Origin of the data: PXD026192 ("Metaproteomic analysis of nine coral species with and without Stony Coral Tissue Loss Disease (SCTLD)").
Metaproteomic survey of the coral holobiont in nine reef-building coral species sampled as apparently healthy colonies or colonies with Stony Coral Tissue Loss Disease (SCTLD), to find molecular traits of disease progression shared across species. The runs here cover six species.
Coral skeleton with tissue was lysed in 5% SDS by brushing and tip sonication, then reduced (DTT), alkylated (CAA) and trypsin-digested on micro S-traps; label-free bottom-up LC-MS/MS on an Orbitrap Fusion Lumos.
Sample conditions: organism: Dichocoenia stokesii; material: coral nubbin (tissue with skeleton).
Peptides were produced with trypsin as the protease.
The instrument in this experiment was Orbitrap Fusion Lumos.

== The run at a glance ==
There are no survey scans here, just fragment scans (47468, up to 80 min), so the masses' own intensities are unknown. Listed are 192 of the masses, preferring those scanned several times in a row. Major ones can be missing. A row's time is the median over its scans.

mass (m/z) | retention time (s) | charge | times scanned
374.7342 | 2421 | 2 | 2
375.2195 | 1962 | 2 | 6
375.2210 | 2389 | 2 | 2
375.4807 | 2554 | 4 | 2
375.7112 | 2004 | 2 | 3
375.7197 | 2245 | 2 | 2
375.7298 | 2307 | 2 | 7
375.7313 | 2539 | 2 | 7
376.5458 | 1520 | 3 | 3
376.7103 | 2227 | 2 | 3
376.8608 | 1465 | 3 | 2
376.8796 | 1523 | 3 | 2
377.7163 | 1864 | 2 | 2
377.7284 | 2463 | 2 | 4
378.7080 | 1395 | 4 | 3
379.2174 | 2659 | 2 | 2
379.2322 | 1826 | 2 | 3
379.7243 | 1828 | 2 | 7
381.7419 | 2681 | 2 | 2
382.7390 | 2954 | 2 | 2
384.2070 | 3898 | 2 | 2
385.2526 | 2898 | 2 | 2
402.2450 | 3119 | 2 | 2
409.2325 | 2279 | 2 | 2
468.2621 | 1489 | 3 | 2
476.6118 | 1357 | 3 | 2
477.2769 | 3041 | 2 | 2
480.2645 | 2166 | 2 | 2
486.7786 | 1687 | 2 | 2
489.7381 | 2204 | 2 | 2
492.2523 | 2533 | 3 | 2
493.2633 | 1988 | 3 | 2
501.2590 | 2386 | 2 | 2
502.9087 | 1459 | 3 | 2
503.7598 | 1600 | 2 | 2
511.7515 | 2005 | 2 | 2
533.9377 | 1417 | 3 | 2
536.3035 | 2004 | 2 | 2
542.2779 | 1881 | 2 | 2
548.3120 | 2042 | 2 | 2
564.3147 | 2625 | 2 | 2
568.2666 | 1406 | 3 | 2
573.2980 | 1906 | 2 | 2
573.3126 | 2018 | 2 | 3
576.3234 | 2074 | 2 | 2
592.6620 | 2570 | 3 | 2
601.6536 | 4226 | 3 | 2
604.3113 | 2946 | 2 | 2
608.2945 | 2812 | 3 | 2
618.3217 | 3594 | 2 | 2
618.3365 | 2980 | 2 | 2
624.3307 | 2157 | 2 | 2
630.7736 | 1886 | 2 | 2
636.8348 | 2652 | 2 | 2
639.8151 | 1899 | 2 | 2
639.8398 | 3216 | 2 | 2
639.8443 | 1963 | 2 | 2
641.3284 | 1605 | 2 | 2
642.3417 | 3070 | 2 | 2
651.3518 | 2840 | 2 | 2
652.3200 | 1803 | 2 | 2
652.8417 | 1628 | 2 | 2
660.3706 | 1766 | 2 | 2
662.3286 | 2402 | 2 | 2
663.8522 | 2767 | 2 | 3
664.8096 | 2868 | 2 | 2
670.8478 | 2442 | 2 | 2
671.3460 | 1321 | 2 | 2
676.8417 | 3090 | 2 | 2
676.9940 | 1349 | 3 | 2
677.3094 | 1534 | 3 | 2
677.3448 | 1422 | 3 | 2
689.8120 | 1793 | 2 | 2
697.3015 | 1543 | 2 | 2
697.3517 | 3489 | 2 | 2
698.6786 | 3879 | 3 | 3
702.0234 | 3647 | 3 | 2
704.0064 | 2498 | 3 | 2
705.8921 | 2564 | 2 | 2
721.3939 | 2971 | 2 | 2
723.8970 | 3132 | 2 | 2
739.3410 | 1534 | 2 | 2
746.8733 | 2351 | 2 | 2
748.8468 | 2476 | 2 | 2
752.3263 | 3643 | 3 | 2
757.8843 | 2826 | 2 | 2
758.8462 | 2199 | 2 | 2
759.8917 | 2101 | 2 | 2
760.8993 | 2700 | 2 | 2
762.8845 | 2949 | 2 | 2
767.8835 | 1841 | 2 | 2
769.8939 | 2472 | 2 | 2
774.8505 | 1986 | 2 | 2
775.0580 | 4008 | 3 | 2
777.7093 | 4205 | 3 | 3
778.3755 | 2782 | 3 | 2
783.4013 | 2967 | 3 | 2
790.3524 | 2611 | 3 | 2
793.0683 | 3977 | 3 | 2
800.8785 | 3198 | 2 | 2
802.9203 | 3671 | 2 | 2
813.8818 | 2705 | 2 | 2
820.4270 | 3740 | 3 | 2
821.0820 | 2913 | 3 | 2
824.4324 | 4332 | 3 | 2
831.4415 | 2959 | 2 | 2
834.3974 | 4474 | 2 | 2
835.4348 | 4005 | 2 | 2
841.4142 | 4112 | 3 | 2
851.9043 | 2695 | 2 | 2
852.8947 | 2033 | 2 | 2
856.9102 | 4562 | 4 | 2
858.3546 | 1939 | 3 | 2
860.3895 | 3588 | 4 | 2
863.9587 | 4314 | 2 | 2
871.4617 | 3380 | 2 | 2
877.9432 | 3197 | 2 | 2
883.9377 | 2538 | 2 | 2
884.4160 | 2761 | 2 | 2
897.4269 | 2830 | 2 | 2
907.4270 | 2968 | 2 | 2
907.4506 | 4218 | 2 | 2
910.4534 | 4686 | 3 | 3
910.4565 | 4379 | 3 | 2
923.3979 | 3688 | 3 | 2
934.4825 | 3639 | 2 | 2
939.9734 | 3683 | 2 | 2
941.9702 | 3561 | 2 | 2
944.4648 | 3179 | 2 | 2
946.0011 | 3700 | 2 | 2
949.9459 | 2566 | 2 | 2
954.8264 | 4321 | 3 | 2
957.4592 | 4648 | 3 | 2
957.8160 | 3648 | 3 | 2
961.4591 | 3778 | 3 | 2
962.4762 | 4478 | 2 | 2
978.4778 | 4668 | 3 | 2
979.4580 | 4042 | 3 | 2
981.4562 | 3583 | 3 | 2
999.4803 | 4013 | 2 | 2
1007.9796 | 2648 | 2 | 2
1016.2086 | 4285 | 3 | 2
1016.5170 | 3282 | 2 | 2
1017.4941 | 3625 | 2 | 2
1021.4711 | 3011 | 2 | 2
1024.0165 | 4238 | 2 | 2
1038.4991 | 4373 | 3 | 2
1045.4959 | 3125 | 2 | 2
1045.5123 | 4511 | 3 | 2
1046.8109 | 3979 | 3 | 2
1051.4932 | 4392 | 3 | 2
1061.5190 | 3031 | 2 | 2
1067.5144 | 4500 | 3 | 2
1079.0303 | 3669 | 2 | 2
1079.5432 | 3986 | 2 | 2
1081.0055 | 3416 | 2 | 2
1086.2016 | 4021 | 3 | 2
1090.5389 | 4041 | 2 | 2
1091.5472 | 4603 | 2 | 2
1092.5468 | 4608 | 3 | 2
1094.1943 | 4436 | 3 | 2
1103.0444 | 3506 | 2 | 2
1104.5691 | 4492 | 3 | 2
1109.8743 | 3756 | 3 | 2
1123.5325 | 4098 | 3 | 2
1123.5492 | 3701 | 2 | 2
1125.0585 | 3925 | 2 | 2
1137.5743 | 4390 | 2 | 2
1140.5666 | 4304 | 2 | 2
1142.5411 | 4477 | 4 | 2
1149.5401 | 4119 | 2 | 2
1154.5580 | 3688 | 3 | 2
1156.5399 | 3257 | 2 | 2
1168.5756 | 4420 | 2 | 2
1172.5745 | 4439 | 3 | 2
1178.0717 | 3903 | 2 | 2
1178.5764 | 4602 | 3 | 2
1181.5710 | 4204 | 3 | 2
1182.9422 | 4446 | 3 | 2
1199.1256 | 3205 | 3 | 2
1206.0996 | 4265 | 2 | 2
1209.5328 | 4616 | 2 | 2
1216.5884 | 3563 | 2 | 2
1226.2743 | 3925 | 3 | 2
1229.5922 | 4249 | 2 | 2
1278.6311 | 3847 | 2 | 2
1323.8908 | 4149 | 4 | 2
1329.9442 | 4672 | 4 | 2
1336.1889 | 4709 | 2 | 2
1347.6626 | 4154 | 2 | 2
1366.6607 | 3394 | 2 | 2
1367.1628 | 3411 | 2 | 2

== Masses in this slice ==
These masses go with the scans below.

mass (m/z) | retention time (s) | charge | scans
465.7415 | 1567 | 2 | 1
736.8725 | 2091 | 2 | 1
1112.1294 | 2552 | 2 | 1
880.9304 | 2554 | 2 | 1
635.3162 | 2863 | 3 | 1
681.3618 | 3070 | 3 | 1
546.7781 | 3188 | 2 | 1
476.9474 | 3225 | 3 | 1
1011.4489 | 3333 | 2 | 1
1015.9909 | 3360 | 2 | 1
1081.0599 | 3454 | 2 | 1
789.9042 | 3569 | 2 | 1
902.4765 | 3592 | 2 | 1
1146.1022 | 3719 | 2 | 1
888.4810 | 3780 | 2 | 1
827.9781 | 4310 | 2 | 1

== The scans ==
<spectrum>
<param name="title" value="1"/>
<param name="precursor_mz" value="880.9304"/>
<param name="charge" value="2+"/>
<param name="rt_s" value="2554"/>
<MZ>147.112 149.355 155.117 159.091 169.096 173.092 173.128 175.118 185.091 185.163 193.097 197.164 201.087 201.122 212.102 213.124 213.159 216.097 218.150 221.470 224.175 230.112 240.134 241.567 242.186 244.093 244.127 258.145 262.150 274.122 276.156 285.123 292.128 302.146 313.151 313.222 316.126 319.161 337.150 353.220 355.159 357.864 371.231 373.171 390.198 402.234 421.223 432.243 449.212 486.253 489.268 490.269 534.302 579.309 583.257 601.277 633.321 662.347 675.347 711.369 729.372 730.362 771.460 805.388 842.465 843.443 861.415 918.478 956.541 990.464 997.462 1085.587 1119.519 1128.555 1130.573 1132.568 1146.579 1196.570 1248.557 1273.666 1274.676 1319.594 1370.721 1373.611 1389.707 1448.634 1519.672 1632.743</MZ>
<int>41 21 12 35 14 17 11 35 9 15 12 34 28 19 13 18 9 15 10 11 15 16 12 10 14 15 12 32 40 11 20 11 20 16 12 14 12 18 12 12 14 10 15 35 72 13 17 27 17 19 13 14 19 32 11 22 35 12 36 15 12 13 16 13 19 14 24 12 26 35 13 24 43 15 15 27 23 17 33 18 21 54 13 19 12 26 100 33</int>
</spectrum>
Explained peaks:
1519.672	y13
1319.594	y11
1119.519	y9
262.150	y2
175.118	y1
633.321	y5
990.464	y8
1248.557	y10
1632.743	y14
1448.634	y12
224.175	b2-H2O
242.186	b2
313.222	b3
Assignment: KLAEAEEELDELESR 99%

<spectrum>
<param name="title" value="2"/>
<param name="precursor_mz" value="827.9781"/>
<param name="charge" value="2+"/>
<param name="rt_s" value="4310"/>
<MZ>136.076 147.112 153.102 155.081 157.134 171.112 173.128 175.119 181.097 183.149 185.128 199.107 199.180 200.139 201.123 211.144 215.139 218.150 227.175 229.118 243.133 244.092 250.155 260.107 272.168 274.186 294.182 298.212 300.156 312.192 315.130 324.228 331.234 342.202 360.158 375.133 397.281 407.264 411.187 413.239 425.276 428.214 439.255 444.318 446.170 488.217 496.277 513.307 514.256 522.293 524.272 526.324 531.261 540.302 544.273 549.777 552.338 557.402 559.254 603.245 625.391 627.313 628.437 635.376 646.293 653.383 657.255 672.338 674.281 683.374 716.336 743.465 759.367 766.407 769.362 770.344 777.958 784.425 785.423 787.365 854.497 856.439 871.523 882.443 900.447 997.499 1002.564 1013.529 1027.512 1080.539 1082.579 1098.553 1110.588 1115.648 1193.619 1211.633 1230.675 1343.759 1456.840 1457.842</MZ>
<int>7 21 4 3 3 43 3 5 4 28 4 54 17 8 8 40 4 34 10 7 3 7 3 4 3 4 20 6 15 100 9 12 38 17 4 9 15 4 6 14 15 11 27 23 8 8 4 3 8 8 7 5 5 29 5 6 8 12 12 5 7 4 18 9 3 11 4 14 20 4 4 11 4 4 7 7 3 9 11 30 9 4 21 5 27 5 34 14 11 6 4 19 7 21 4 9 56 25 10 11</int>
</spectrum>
Explained peaks:
1230.675	y11
331.234	y3
218.150	y2
1002.564	y9
540.302	b5
444.318	y4
147.112	y1
1115.648	y10
871.523	y8
1098.553	b10
628.437	y6
300.156	internal DAL
397.281	a4
425.276	b4
413.239	internal DALI
557.402	y5
743.465	y7
428.214	internal QDAL
1027.512	b9
653.383	b6
1211.633	b11
635.376	b6-H2O
854.497	y8-NH3
784.425	b7
315.130	internal QDA
375.133	internal MQD
446.170	internal MQDA
488.217	internal DLMQ
200.139	y2-H2O
522.293	b5-H2O
201.123	y2-NH3
625.391	a6
1080.539	b10-H2O
298.212	a3
185.128	a2
360.158	internal DLM
407.264	b4-H2O
1193.619	b11-H2O
Assignment: VP[Oxidation]LVDLMQDALILAK 99%

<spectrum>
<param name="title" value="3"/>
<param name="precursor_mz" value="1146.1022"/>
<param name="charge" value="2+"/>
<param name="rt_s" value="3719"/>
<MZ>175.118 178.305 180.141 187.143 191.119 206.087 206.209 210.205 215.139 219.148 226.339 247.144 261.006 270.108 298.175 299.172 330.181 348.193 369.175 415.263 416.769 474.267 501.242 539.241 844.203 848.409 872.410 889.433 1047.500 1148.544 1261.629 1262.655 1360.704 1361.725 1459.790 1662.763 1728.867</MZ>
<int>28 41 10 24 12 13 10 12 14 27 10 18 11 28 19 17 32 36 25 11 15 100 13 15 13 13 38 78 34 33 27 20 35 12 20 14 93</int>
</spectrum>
Explained peaks:
1728.867	y17
889.433	y8
872.410	y8-NH3
1360.704	y13
1047.500	y10
1148.544	y11
270.108	internal PGD
175.118	y1
1261.629	y12
369.175	internal PGDV
187.143	internal IT-CO
298.175	internal LSP
539.241	y4
215.139	internal IT
Assignment: FITLSPGDVVITGTPPGVGC[Carbamidomethyl]FR at M+1 90%

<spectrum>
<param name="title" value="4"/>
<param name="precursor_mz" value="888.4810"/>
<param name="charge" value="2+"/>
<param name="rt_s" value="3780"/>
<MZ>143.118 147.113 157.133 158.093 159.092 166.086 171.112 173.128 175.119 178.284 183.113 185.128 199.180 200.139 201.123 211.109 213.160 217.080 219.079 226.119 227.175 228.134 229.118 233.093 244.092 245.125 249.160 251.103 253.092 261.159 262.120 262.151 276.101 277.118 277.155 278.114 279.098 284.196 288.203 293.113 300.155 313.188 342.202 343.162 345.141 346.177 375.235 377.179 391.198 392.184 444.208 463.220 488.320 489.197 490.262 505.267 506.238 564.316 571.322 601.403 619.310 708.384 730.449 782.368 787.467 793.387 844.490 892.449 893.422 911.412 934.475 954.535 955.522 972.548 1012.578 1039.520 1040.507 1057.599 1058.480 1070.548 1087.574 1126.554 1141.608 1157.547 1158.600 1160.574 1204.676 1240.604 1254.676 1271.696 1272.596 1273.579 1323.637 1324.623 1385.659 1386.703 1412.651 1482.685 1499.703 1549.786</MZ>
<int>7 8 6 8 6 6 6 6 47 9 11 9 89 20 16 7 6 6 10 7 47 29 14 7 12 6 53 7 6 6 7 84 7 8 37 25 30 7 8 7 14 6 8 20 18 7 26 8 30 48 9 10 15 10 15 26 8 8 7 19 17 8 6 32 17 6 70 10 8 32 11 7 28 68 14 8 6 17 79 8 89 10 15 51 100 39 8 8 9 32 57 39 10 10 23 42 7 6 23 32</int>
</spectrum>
Explained peaks:
1087.574	y10
199.180	a2
844.490	y8
972.548	y9
1157.547	b11-H2O
392.184	internal IYD
175.119	y1
227.175	b2
1549.786	y14
1271.696	y12
279.098	internal YD
955.522	y9-NH3
375.235	y3
505.267	b4
601.403	y5
787.467	y7
201.123	internal LS
488.320	y4
229.118	internal DL
300.155	internal DLA
244.092	internal DQ
183.113	internal LS-H2O
463.220	internal YDLA
185.128	internal LA
1254.676	y12-NH3
288.203	y2
158.093	y1-NH3
1070.548	y10-NH3
251.103	internal YD-CO
954.535	y9-H2O
157.133	internal LA-CO
173.128	internal LS-CO
730.449	y6
Assignment: LIYDLADQGGELLSLR 99%
Probable co-eluting peptide: LYNLDVFEYELDSR [z=2] - y2 262.151, b2 277.155, y3 377.179, b3 391.198, y4 490.262, b5 619.310, y6 782.368, y7 911.412, y8 1058.480, y11 1385.659, y12 1499.703

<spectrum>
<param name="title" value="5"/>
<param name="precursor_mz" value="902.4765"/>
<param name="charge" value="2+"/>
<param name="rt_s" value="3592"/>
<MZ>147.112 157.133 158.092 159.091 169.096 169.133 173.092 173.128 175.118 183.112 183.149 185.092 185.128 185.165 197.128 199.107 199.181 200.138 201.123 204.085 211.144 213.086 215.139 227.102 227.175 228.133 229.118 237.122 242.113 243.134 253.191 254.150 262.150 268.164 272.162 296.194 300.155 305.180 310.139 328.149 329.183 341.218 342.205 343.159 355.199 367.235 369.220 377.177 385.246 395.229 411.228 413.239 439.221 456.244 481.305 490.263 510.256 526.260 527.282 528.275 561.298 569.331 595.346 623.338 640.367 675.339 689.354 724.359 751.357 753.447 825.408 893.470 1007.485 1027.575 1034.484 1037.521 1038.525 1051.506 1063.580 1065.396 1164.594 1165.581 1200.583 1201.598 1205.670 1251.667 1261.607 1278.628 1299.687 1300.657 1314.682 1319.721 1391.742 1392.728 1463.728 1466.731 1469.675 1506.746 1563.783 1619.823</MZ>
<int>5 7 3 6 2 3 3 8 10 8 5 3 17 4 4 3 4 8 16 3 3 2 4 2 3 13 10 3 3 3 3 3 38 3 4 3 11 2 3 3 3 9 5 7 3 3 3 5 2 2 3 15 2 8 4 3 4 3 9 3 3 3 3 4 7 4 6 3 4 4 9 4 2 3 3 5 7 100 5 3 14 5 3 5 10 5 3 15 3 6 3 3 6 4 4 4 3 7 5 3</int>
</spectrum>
Explained peaks:
1051.506	y9
262.150	y2
185.128	b2
201.123	internal LD-CO
413.239	b4
1278.628	y11
1164.594	y10
228.133	internal LN
300.155	internal ALD
175.118	y1
229.118	internal LD
825.408	y7
341.218	internal LNI
200.138	internal LN-CO
456.244	internal LDLN
640.367	b6
343.159	internal DLN
1506.746	y13
157.133	a2
377.177	y3
183.149	internal IP-CO
1063.580	b10-NH3
893.470	prec-H2O 2+
623.338	b6-NH3
753.447	b7
1034.484	y9-NH3
1261.607	y11-NH3
724.359	y6
211.144	internal IP
490.263	y4
526.260	y9 2+
328.149	internal PET
1314.682	b12
1619.823	y14
158.092	y1-NH3
310.139	internal PET-H2O
199.107	internal PE-CO
561.298	y5
227.102	internal PE
395.229	b4-H2O
385.246	a4
Assignment: IALDLNIPETYAIDSR 99%

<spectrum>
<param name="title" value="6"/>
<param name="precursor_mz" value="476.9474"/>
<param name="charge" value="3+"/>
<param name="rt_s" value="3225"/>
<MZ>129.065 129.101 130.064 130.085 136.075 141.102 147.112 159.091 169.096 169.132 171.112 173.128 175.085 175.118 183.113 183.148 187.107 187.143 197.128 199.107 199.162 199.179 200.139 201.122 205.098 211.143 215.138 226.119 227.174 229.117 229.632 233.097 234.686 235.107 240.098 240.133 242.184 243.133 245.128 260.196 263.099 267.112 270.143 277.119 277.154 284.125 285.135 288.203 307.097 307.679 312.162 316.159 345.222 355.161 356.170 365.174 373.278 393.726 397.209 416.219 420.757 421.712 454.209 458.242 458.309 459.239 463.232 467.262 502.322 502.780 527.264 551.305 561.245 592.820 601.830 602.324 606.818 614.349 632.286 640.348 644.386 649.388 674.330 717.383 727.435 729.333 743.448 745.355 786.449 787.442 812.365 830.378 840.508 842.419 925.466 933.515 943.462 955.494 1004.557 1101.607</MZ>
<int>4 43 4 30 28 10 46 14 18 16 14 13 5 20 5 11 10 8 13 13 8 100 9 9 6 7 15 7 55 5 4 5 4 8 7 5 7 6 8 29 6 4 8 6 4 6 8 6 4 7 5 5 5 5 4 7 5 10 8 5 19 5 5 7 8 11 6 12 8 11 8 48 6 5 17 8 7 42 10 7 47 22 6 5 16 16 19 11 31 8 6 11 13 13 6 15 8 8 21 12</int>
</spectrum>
Explained peaks: none
Assignment: unidentified

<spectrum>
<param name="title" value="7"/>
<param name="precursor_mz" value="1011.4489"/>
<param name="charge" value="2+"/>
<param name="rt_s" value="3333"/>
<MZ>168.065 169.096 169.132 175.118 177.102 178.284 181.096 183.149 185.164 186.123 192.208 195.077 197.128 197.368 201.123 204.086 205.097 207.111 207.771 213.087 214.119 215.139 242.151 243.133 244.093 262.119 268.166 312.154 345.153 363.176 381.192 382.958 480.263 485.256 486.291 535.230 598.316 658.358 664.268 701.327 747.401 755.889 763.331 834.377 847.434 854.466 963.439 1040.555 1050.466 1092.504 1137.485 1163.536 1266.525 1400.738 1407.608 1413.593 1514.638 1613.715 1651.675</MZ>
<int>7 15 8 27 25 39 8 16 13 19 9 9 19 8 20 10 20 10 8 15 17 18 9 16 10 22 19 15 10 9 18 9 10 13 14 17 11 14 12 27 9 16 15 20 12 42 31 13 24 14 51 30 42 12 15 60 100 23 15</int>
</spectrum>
Explained peaks:
1514.638	y13
1413.593	y12
1137.485	y10
1266.525	y11
175.118	y1
177.102	a2
1613.715	y14
262.119	b3
834.377	y7
205.097	b2
201.123	internal VT
535.230	y4
763.331	y6
664.268	y5
Assignment: GFGFVTFESSEAVEEAC[Carbamidomethyl]R 99%

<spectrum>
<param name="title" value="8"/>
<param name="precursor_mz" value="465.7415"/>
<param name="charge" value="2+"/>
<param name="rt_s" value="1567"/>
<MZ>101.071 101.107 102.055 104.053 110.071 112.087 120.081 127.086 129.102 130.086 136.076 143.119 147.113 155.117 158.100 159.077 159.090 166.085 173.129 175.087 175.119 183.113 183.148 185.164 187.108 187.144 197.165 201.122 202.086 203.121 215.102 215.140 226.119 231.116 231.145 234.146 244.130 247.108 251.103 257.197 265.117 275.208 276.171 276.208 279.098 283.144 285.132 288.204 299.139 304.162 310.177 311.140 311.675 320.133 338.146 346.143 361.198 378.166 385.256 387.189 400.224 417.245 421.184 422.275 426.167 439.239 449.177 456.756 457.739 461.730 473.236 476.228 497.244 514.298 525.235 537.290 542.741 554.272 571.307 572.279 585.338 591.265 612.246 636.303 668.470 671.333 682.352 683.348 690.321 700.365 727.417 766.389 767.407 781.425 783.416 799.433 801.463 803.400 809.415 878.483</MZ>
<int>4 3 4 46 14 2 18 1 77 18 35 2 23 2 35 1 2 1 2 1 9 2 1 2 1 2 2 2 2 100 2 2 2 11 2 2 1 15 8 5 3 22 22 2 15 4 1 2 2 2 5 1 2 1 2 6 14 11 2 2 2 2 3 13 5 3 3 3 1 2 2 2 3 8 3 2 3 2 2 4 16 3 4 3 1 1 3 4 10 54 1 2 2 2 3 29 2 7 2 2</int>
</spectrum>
Explained peaks:
203.121	a2
129.102	y1-H2O
700.365	y5
104.053	immonium M
136.076	immonium Y
799.433	y6
147.113	y1
276.171	internal FK
275.208	y2
120.081	immonium F
130.086	y1-NH3
585.338	y4
279.098	internal DY
422.275	y3
378.166	internal VDY
231.116	b2
251.103	internal DY-CO
346.143	b3
426.167	internal DYF
257.197	y2-H2O
283.144	internal YF-CO
682.352	y5-H2O
101.107	immonium K
525.235	internal VDYF
215.102	internal VD
400.224	y6 2+
781.425	y6-H2O
187.108	internal VD-CO
311.140	internal YF
Assignment: MVDYFKK 99%

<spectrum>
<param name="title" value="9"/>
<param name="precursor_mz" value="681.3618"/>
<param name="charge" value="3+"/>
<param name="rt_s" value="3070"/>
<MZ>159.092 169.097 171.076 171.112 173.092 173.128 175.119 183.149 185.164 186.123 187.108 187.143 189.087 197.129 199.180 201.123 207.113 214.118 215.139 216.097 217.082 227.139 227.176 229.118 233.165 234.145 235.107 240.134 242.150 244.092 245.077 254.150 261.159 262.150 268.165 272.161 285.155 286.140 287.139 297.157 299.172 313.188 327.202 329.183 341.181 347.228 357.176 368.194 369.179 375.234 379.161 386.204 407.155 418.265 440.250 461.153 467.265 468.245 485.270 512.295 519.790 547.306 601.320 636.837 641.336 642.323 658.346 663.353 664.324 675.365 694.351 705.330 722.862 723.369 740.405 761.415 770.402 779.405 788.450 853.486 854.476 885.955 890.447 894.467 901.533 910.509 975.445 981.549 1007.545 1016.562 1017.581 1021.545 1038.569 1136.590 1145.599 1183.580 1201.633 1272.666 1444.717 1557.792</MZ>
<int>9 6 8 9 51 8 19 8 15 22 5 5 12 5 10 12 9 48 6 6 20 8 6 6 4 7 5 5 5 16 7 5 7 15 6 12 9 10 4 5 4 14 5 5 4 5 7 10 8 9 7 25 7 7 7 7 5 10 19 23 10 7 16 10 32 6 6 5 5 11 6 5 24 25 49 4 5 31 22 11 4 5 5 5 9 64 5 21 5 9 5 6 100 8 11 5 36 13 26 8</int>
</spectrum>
Explained peaks:
1038.569	y10
910.509	y8
173.092	b2
740.405	y6
214.118	internal VN
1201.633	y11
641.336	y5
779.405	y15 2+
1444.717	y14
723.369	y14 2+ isotope
386.204	b4
722.862	y14 2+
512.295	y4
186.123	internal VN-CO
981.549	y9
485.270	b5
175.119	y1
601.320	y11 2+
244.092	internal GDA
262.150	y2
313.188	internal VNV
1272.666	y12
272.161	b3
201.123	internal LS
853.486	y7
468.245	b5-NH3
636.837	y12 2+
286.140	internal IGD
368.194	b4-H2O
519.790	y10 2+
207.113	internal AY-CO
375.234	y3
285.155	internal AVN
171.112	internal AV
173.128	internal LS-CO
1557.792	y15
369.179	b4-NH3
357.176	internal IGDA
407.155	internal GDAY
1021.545	y10-NH3
229.118	internal VE
694.351	y13 2+
242.150	internal AGI
327.202	internal NVI
235.107	internal AY
770.402	b8
885.955	y17 2+
254.150	b3-H2O
467.265	b5-H2O
299.172	internal GAGI
Assignment: TAVNVIGDAYGAGIVEHLSR 99%

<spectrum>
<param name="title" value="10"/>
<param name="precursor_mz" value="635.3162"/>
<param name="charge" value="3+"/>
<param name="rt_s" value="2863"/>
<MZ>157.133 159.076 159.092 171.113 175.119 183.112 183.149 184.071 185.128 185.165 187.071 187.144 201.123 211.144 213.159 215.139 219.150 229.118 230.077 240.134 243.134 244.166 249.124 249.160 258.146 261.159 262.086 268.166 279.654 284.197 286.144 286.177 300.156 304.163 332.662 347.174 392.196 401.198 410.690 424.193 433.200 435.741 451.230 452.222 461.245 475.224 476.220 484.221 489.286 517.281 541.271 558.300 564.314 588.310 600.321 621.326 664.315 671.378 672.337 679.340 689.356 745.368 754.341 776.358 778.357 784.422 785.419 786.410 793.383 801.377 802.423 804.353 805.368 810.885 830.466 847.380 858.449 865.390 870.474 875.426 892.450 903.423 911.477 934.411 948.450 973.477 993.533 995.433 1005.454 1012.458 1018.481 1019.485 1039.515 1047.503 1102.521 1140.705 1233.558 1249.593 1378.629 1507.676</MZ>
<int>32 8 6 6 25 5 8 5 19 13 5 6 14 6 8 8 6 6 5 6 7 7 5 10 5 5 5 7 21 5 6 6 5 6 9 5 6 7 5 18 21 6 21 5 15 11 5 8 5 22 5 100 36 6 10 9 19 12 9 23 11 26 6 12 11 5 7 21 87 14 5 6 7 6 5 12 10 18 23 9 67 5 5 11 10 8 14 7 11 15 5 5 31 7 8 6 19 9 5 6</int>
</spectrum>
Explained peaks:
558.300	y5
175.119	y1
786.410	y7
279.654	y5 2+
1233.558	b11
461.245	y4
671.378	y6
1005.454	b9
159.076	a2
300.156	b3
187.071	b2
541.271	y5-NH3
Assignment: DAIEKEDFGLDLPSAQR 98%

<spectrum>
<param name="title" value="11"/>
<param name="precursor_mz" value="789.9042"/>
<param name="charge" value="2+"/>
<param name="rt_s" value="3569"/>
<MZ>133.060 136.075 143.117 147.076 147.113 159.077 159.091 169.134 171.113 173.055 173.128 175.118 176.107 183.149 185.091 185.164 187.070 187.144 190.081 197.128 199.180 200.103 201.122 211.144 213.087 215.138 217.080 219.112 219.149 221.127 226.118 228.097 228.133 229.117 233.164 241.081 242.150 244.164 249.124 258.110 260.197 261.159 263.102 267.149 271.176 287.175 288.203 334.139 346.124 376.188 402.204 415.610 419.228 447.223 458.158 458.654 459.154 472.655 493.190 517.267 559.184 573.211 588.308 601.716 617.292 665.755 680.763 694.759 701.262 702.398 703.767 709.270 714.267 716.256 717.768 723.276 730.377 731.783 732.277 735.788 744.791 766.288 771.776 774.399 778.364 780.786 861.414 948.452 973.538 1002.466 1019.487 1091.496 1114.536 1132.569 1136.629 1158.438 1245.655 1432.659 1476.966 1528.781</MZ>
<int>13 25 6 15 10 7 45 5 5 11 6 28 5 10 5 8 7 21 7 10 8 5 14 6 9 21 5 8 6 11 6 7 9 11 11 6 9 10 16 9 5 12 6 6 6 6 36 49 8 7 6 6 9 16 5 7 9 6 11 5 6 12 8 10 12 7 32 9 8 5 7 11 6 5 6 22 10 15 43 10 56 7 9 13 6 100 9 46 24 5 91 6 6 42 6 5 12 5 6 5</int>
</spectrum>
Explained peaks:
1019.487	y9
334.139	b3
948.452	y8
159.091	immonium W
1132.569	y10
288.203	y2
175.118	y1
447.223	b4
1245.655	y11
861.414	y7
419.228	a4
588.308	y5
187.070	b2
376.188	internal DFL
159.077	a2
271.176	y2-NH3
1002.466	y9-NH3
517.267	y4
Assignment: ADFLIASSWANDIR 90%

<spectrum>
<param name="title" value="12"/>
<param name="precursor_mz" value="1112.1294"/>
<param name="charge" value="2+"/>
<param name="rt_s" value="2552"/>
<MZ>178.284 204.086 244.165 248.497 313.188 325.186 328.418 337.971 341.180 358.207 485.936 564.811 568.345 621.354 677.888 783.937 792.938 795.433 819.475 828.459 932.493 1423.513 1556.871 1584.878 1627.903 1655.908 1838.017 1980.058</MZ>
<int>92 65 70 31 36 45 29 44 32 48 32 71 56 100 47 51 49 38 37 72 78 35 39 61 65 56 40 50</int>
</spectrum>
Explained peaks:
621.354	b11 2+
932.493	b8
828.459	b15 2+
564.811	b10 2+
244.165	y2
1627.903	a15
1584.878	b14
1655.908	b15
568.345	y5
783.937	b14-H2O 2+
792.938	b14 2+
358.207	y3
677.888	b12 2+
325.186	internal PLN
1556.871	a14
795.433	b7
341.180	y3-NH3
Assignment: LRVAPEEHPVLLTEAPLNPK 90%

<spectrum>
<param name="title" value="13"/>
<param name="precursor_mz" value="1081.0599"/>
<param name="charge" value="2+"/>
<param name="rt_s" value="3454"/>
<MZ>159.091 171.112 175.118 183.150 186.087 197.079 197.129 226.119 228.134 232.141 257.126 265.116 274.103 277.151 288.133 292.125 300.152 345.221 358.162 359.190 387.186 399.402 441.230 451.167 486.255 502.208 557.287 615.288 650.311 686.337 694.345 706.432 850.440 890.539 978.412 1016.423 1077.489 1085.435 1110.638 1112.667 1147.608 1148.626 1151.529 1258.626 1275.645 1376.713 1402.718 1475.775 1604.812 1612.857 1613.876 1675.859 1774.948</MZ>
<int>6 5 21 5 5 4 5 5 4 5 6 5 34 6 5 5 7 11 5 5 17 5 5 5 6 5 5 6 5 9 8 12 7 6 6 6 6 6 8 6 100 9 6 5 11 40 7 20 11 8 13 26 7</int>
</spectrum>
Explained peaks:
1147.608	y11
1376.713	y13
274.103	b3
1675.859	y16
175.118	y1
1475.775	y14
387.186	b4
1604.812	y15
345.221	y3
1275.645	y12
686.337	b7
694.345	y6
300.152	internal DAL
1774.948	y17
850.440	y8
486.255	b5
557.287	b6
1258.626	y12-NH3
359.190	a4
226.119	internal QP
232.141	y2
171.112	internal VA
Assignment: SDALVAEVTQPSLGVGYEIGR 99%

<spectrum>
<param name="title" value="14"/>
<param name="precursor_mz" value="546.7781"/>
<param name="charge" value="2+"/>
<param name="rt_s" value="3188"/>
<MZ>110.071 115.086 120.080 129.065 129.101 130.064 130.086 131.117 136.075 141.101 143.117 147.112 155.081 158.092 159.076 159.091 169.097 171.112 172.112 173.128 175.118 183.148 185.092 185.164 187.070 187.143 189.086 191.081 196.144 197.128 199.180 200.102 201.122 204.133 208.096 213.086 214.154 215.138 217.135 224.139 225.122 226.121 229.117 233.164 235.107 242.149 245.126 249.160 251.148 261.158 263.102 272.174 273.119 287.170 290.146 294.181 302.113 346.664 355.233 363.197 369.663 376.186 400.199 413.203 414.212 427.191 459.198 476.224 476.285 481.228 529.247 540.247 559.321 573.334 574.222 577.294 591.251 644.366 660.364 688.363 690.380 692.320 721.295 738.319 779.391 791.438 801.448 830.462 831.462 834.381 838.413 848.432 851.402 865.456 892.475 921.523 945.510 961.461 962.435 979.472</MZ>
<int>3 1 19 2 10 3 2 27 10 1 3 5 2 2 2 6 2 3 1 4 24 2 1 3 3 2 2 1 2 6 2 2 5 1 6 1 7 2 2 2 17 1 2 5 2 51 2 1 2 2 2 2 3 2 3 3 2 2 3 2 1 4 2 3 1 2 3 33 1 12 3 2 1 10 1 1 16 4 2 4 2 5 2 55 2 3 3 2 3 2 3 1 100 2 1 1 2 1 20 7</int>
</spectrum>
Explained peaks:
851.402	y6
738.319	y5
242.149	b2
476.224	y3
175.118	y1
962.435	y7-NH3
120.080	immonium F
225.122	b2-NH3
591.251	y4
481.228	y7-H2O 2+
214.154	a2
159.091	immonium W
233.164	internal IF-CO
376.186	internal IFD
290.146	y2
355.233	b3
273.119	y2-NH3
459.198	y3-NH3
158.092	y1-NH3
263.102	internal FD
721.295	y5-NH3
834.381	y6-NH3
261.158	internal IF
302.113	internal DW
224.139	b2-H2O
235.107	internal FD-CO
369.663	y5 2+
574.222	y4-NH3
Assignment: LQIFDWDR 85% or IQLFDWDR 15%

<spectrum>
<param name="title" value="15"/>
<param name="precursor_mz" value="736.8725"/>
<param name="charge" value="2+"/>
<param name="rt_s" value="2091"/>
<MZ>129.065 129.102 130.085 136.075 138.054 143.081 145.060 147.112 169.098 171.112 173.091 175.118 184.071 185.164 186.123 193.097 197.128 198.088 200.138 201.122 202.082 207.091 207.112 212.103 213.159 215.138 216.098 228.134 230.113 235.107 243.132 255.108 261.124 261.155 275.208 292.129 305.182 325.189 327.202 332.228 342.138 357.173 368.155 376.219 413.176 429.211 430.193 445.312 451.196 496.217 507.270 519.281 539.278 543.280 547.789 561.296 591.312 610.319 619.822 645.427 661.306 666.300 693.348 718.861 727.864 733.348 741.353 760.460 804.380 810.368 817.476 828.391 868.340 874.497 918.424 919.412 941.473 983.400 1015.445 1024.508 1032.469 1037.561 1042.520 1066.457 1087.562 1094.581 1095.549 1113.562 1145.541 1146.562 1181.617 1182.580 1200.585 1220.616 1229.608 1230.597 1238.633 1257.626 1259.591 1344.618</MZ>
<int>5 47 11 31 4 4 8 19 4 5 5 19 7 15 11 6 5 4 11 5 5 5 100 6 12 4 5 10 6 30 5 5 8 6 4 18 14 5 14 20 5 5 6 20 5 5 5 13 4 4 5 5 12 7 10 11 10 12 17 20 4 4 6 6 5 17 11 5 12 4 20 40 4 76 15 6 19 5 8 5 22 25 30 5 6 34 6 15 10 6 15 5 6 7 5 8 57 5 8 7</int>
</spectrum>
Explained peaks:
207.112	a2
874.497	y9
1238.633	y13
129.102	y1-H2O
1094.581	y11
136.075	immonium Y
235.107	b2
1037.561	y10
817.476	y8
332.228	y3
645.427	y6
147.112	y1
292.129	b3
619.822	y13 2+
1181.617	y12
445.312	y4
539.278	y11-NH3 2+
130.085	y1-NH3
186.123	internal GK
547.789	y11 2+
591.312	y12 2+
145.060	internal GS
184.071	internal GSG-H2O
1220.616	y13-H2O
202.082	internal GSG
727.864	prec-H2O 2+
760.460	y7
519.281	y10 2+
201.122	internal SL
171.112	internal LG
275.208	y2
Assignment: SFGSGYGGN[Deamidated]SLLGKK 85% or SFGSGYGGN[Deamidated]SILGKK 15%

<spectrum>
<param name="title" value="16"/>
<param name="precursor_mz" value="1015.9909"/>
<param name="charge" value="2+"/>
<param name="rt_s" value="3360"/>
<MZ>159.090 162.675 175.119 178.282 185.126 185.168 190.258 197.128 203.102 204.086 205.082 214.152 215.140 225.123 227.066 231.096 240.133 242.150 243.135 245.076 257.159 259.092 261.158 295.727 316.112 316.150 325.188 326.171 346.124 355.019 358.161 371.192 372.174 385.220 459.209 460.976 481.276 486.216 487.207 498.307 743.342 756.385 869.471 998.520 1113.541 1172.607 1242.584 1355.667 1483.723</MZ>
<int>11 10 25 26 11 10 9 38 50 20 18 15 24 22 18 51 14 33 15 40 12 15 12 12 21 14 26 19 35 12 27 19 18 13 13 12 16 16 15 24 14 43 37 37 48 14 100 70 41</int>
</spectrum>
Explained peaks:
1242.584	b10
1355.667	b11
231.096	internal TE
203.102	internal TE-CO
1113.541	b9
756.385	b6
1483.723	b12
245.076	internal ED
197.128	internal IT-H2O
998.520	b8
869.471	b7
346.124	internal TED
242.150	internal QI
358.161	internal LED
215.140	internal IT
498.307	b4
225.123	internal IE-H2O
316.112	y3-H2O
371.192	internal QIE
227.066	internal ED-H2O
372.174	internal IEE
205.082	y2
481.276	b4-NH3
486.216	internal DELQ
259.092	internal EE
243.135	internal IE
240.133	b2-NH3
459.209	internal ITED
385.220	b3
257.159	b2
Assignment: KQQIEELEDELQITEDA 99%

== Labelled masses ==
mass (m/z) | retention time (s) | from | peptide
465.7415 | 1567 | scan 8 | MVDYFKK
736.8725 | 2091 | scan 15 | SFGSGYGGN[Deamidated]SLLGKK
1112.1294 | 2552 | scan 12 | LRVAPEEHPVLLTEAPLNPK
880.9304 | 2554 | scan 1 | KLAEAEEELDELESR
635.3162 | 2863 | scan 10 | DAIEKEDFGLDLPSAQR
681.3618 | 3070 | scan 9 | TAVNVIGDAYGAGIVEHLSR
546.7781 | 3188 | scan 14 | LQIFDWDR
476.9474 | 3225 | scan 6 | unknown
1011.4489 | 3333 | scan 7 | GFGFVTFESSEAVEEAC[Carbamidomethyl]R
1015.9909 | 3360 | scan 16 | KQQIEELEDELQITEDA
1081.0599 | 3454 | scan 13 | SDALVAEVTQPSLGVGYEIGR
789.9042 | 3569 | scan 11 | ADFLIASSWANDIR
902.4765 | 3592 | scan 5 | IALDLNIPETYAIDSR
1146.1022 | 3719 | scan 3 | FITLSPGDVVITGTPPGVGC[Carbamidomethyl]FR at M+1
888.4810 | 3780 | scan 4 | LIYDLADQGGELLSLR
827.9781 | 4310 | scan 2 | VP[Oxidation]LVDLMQDALILAK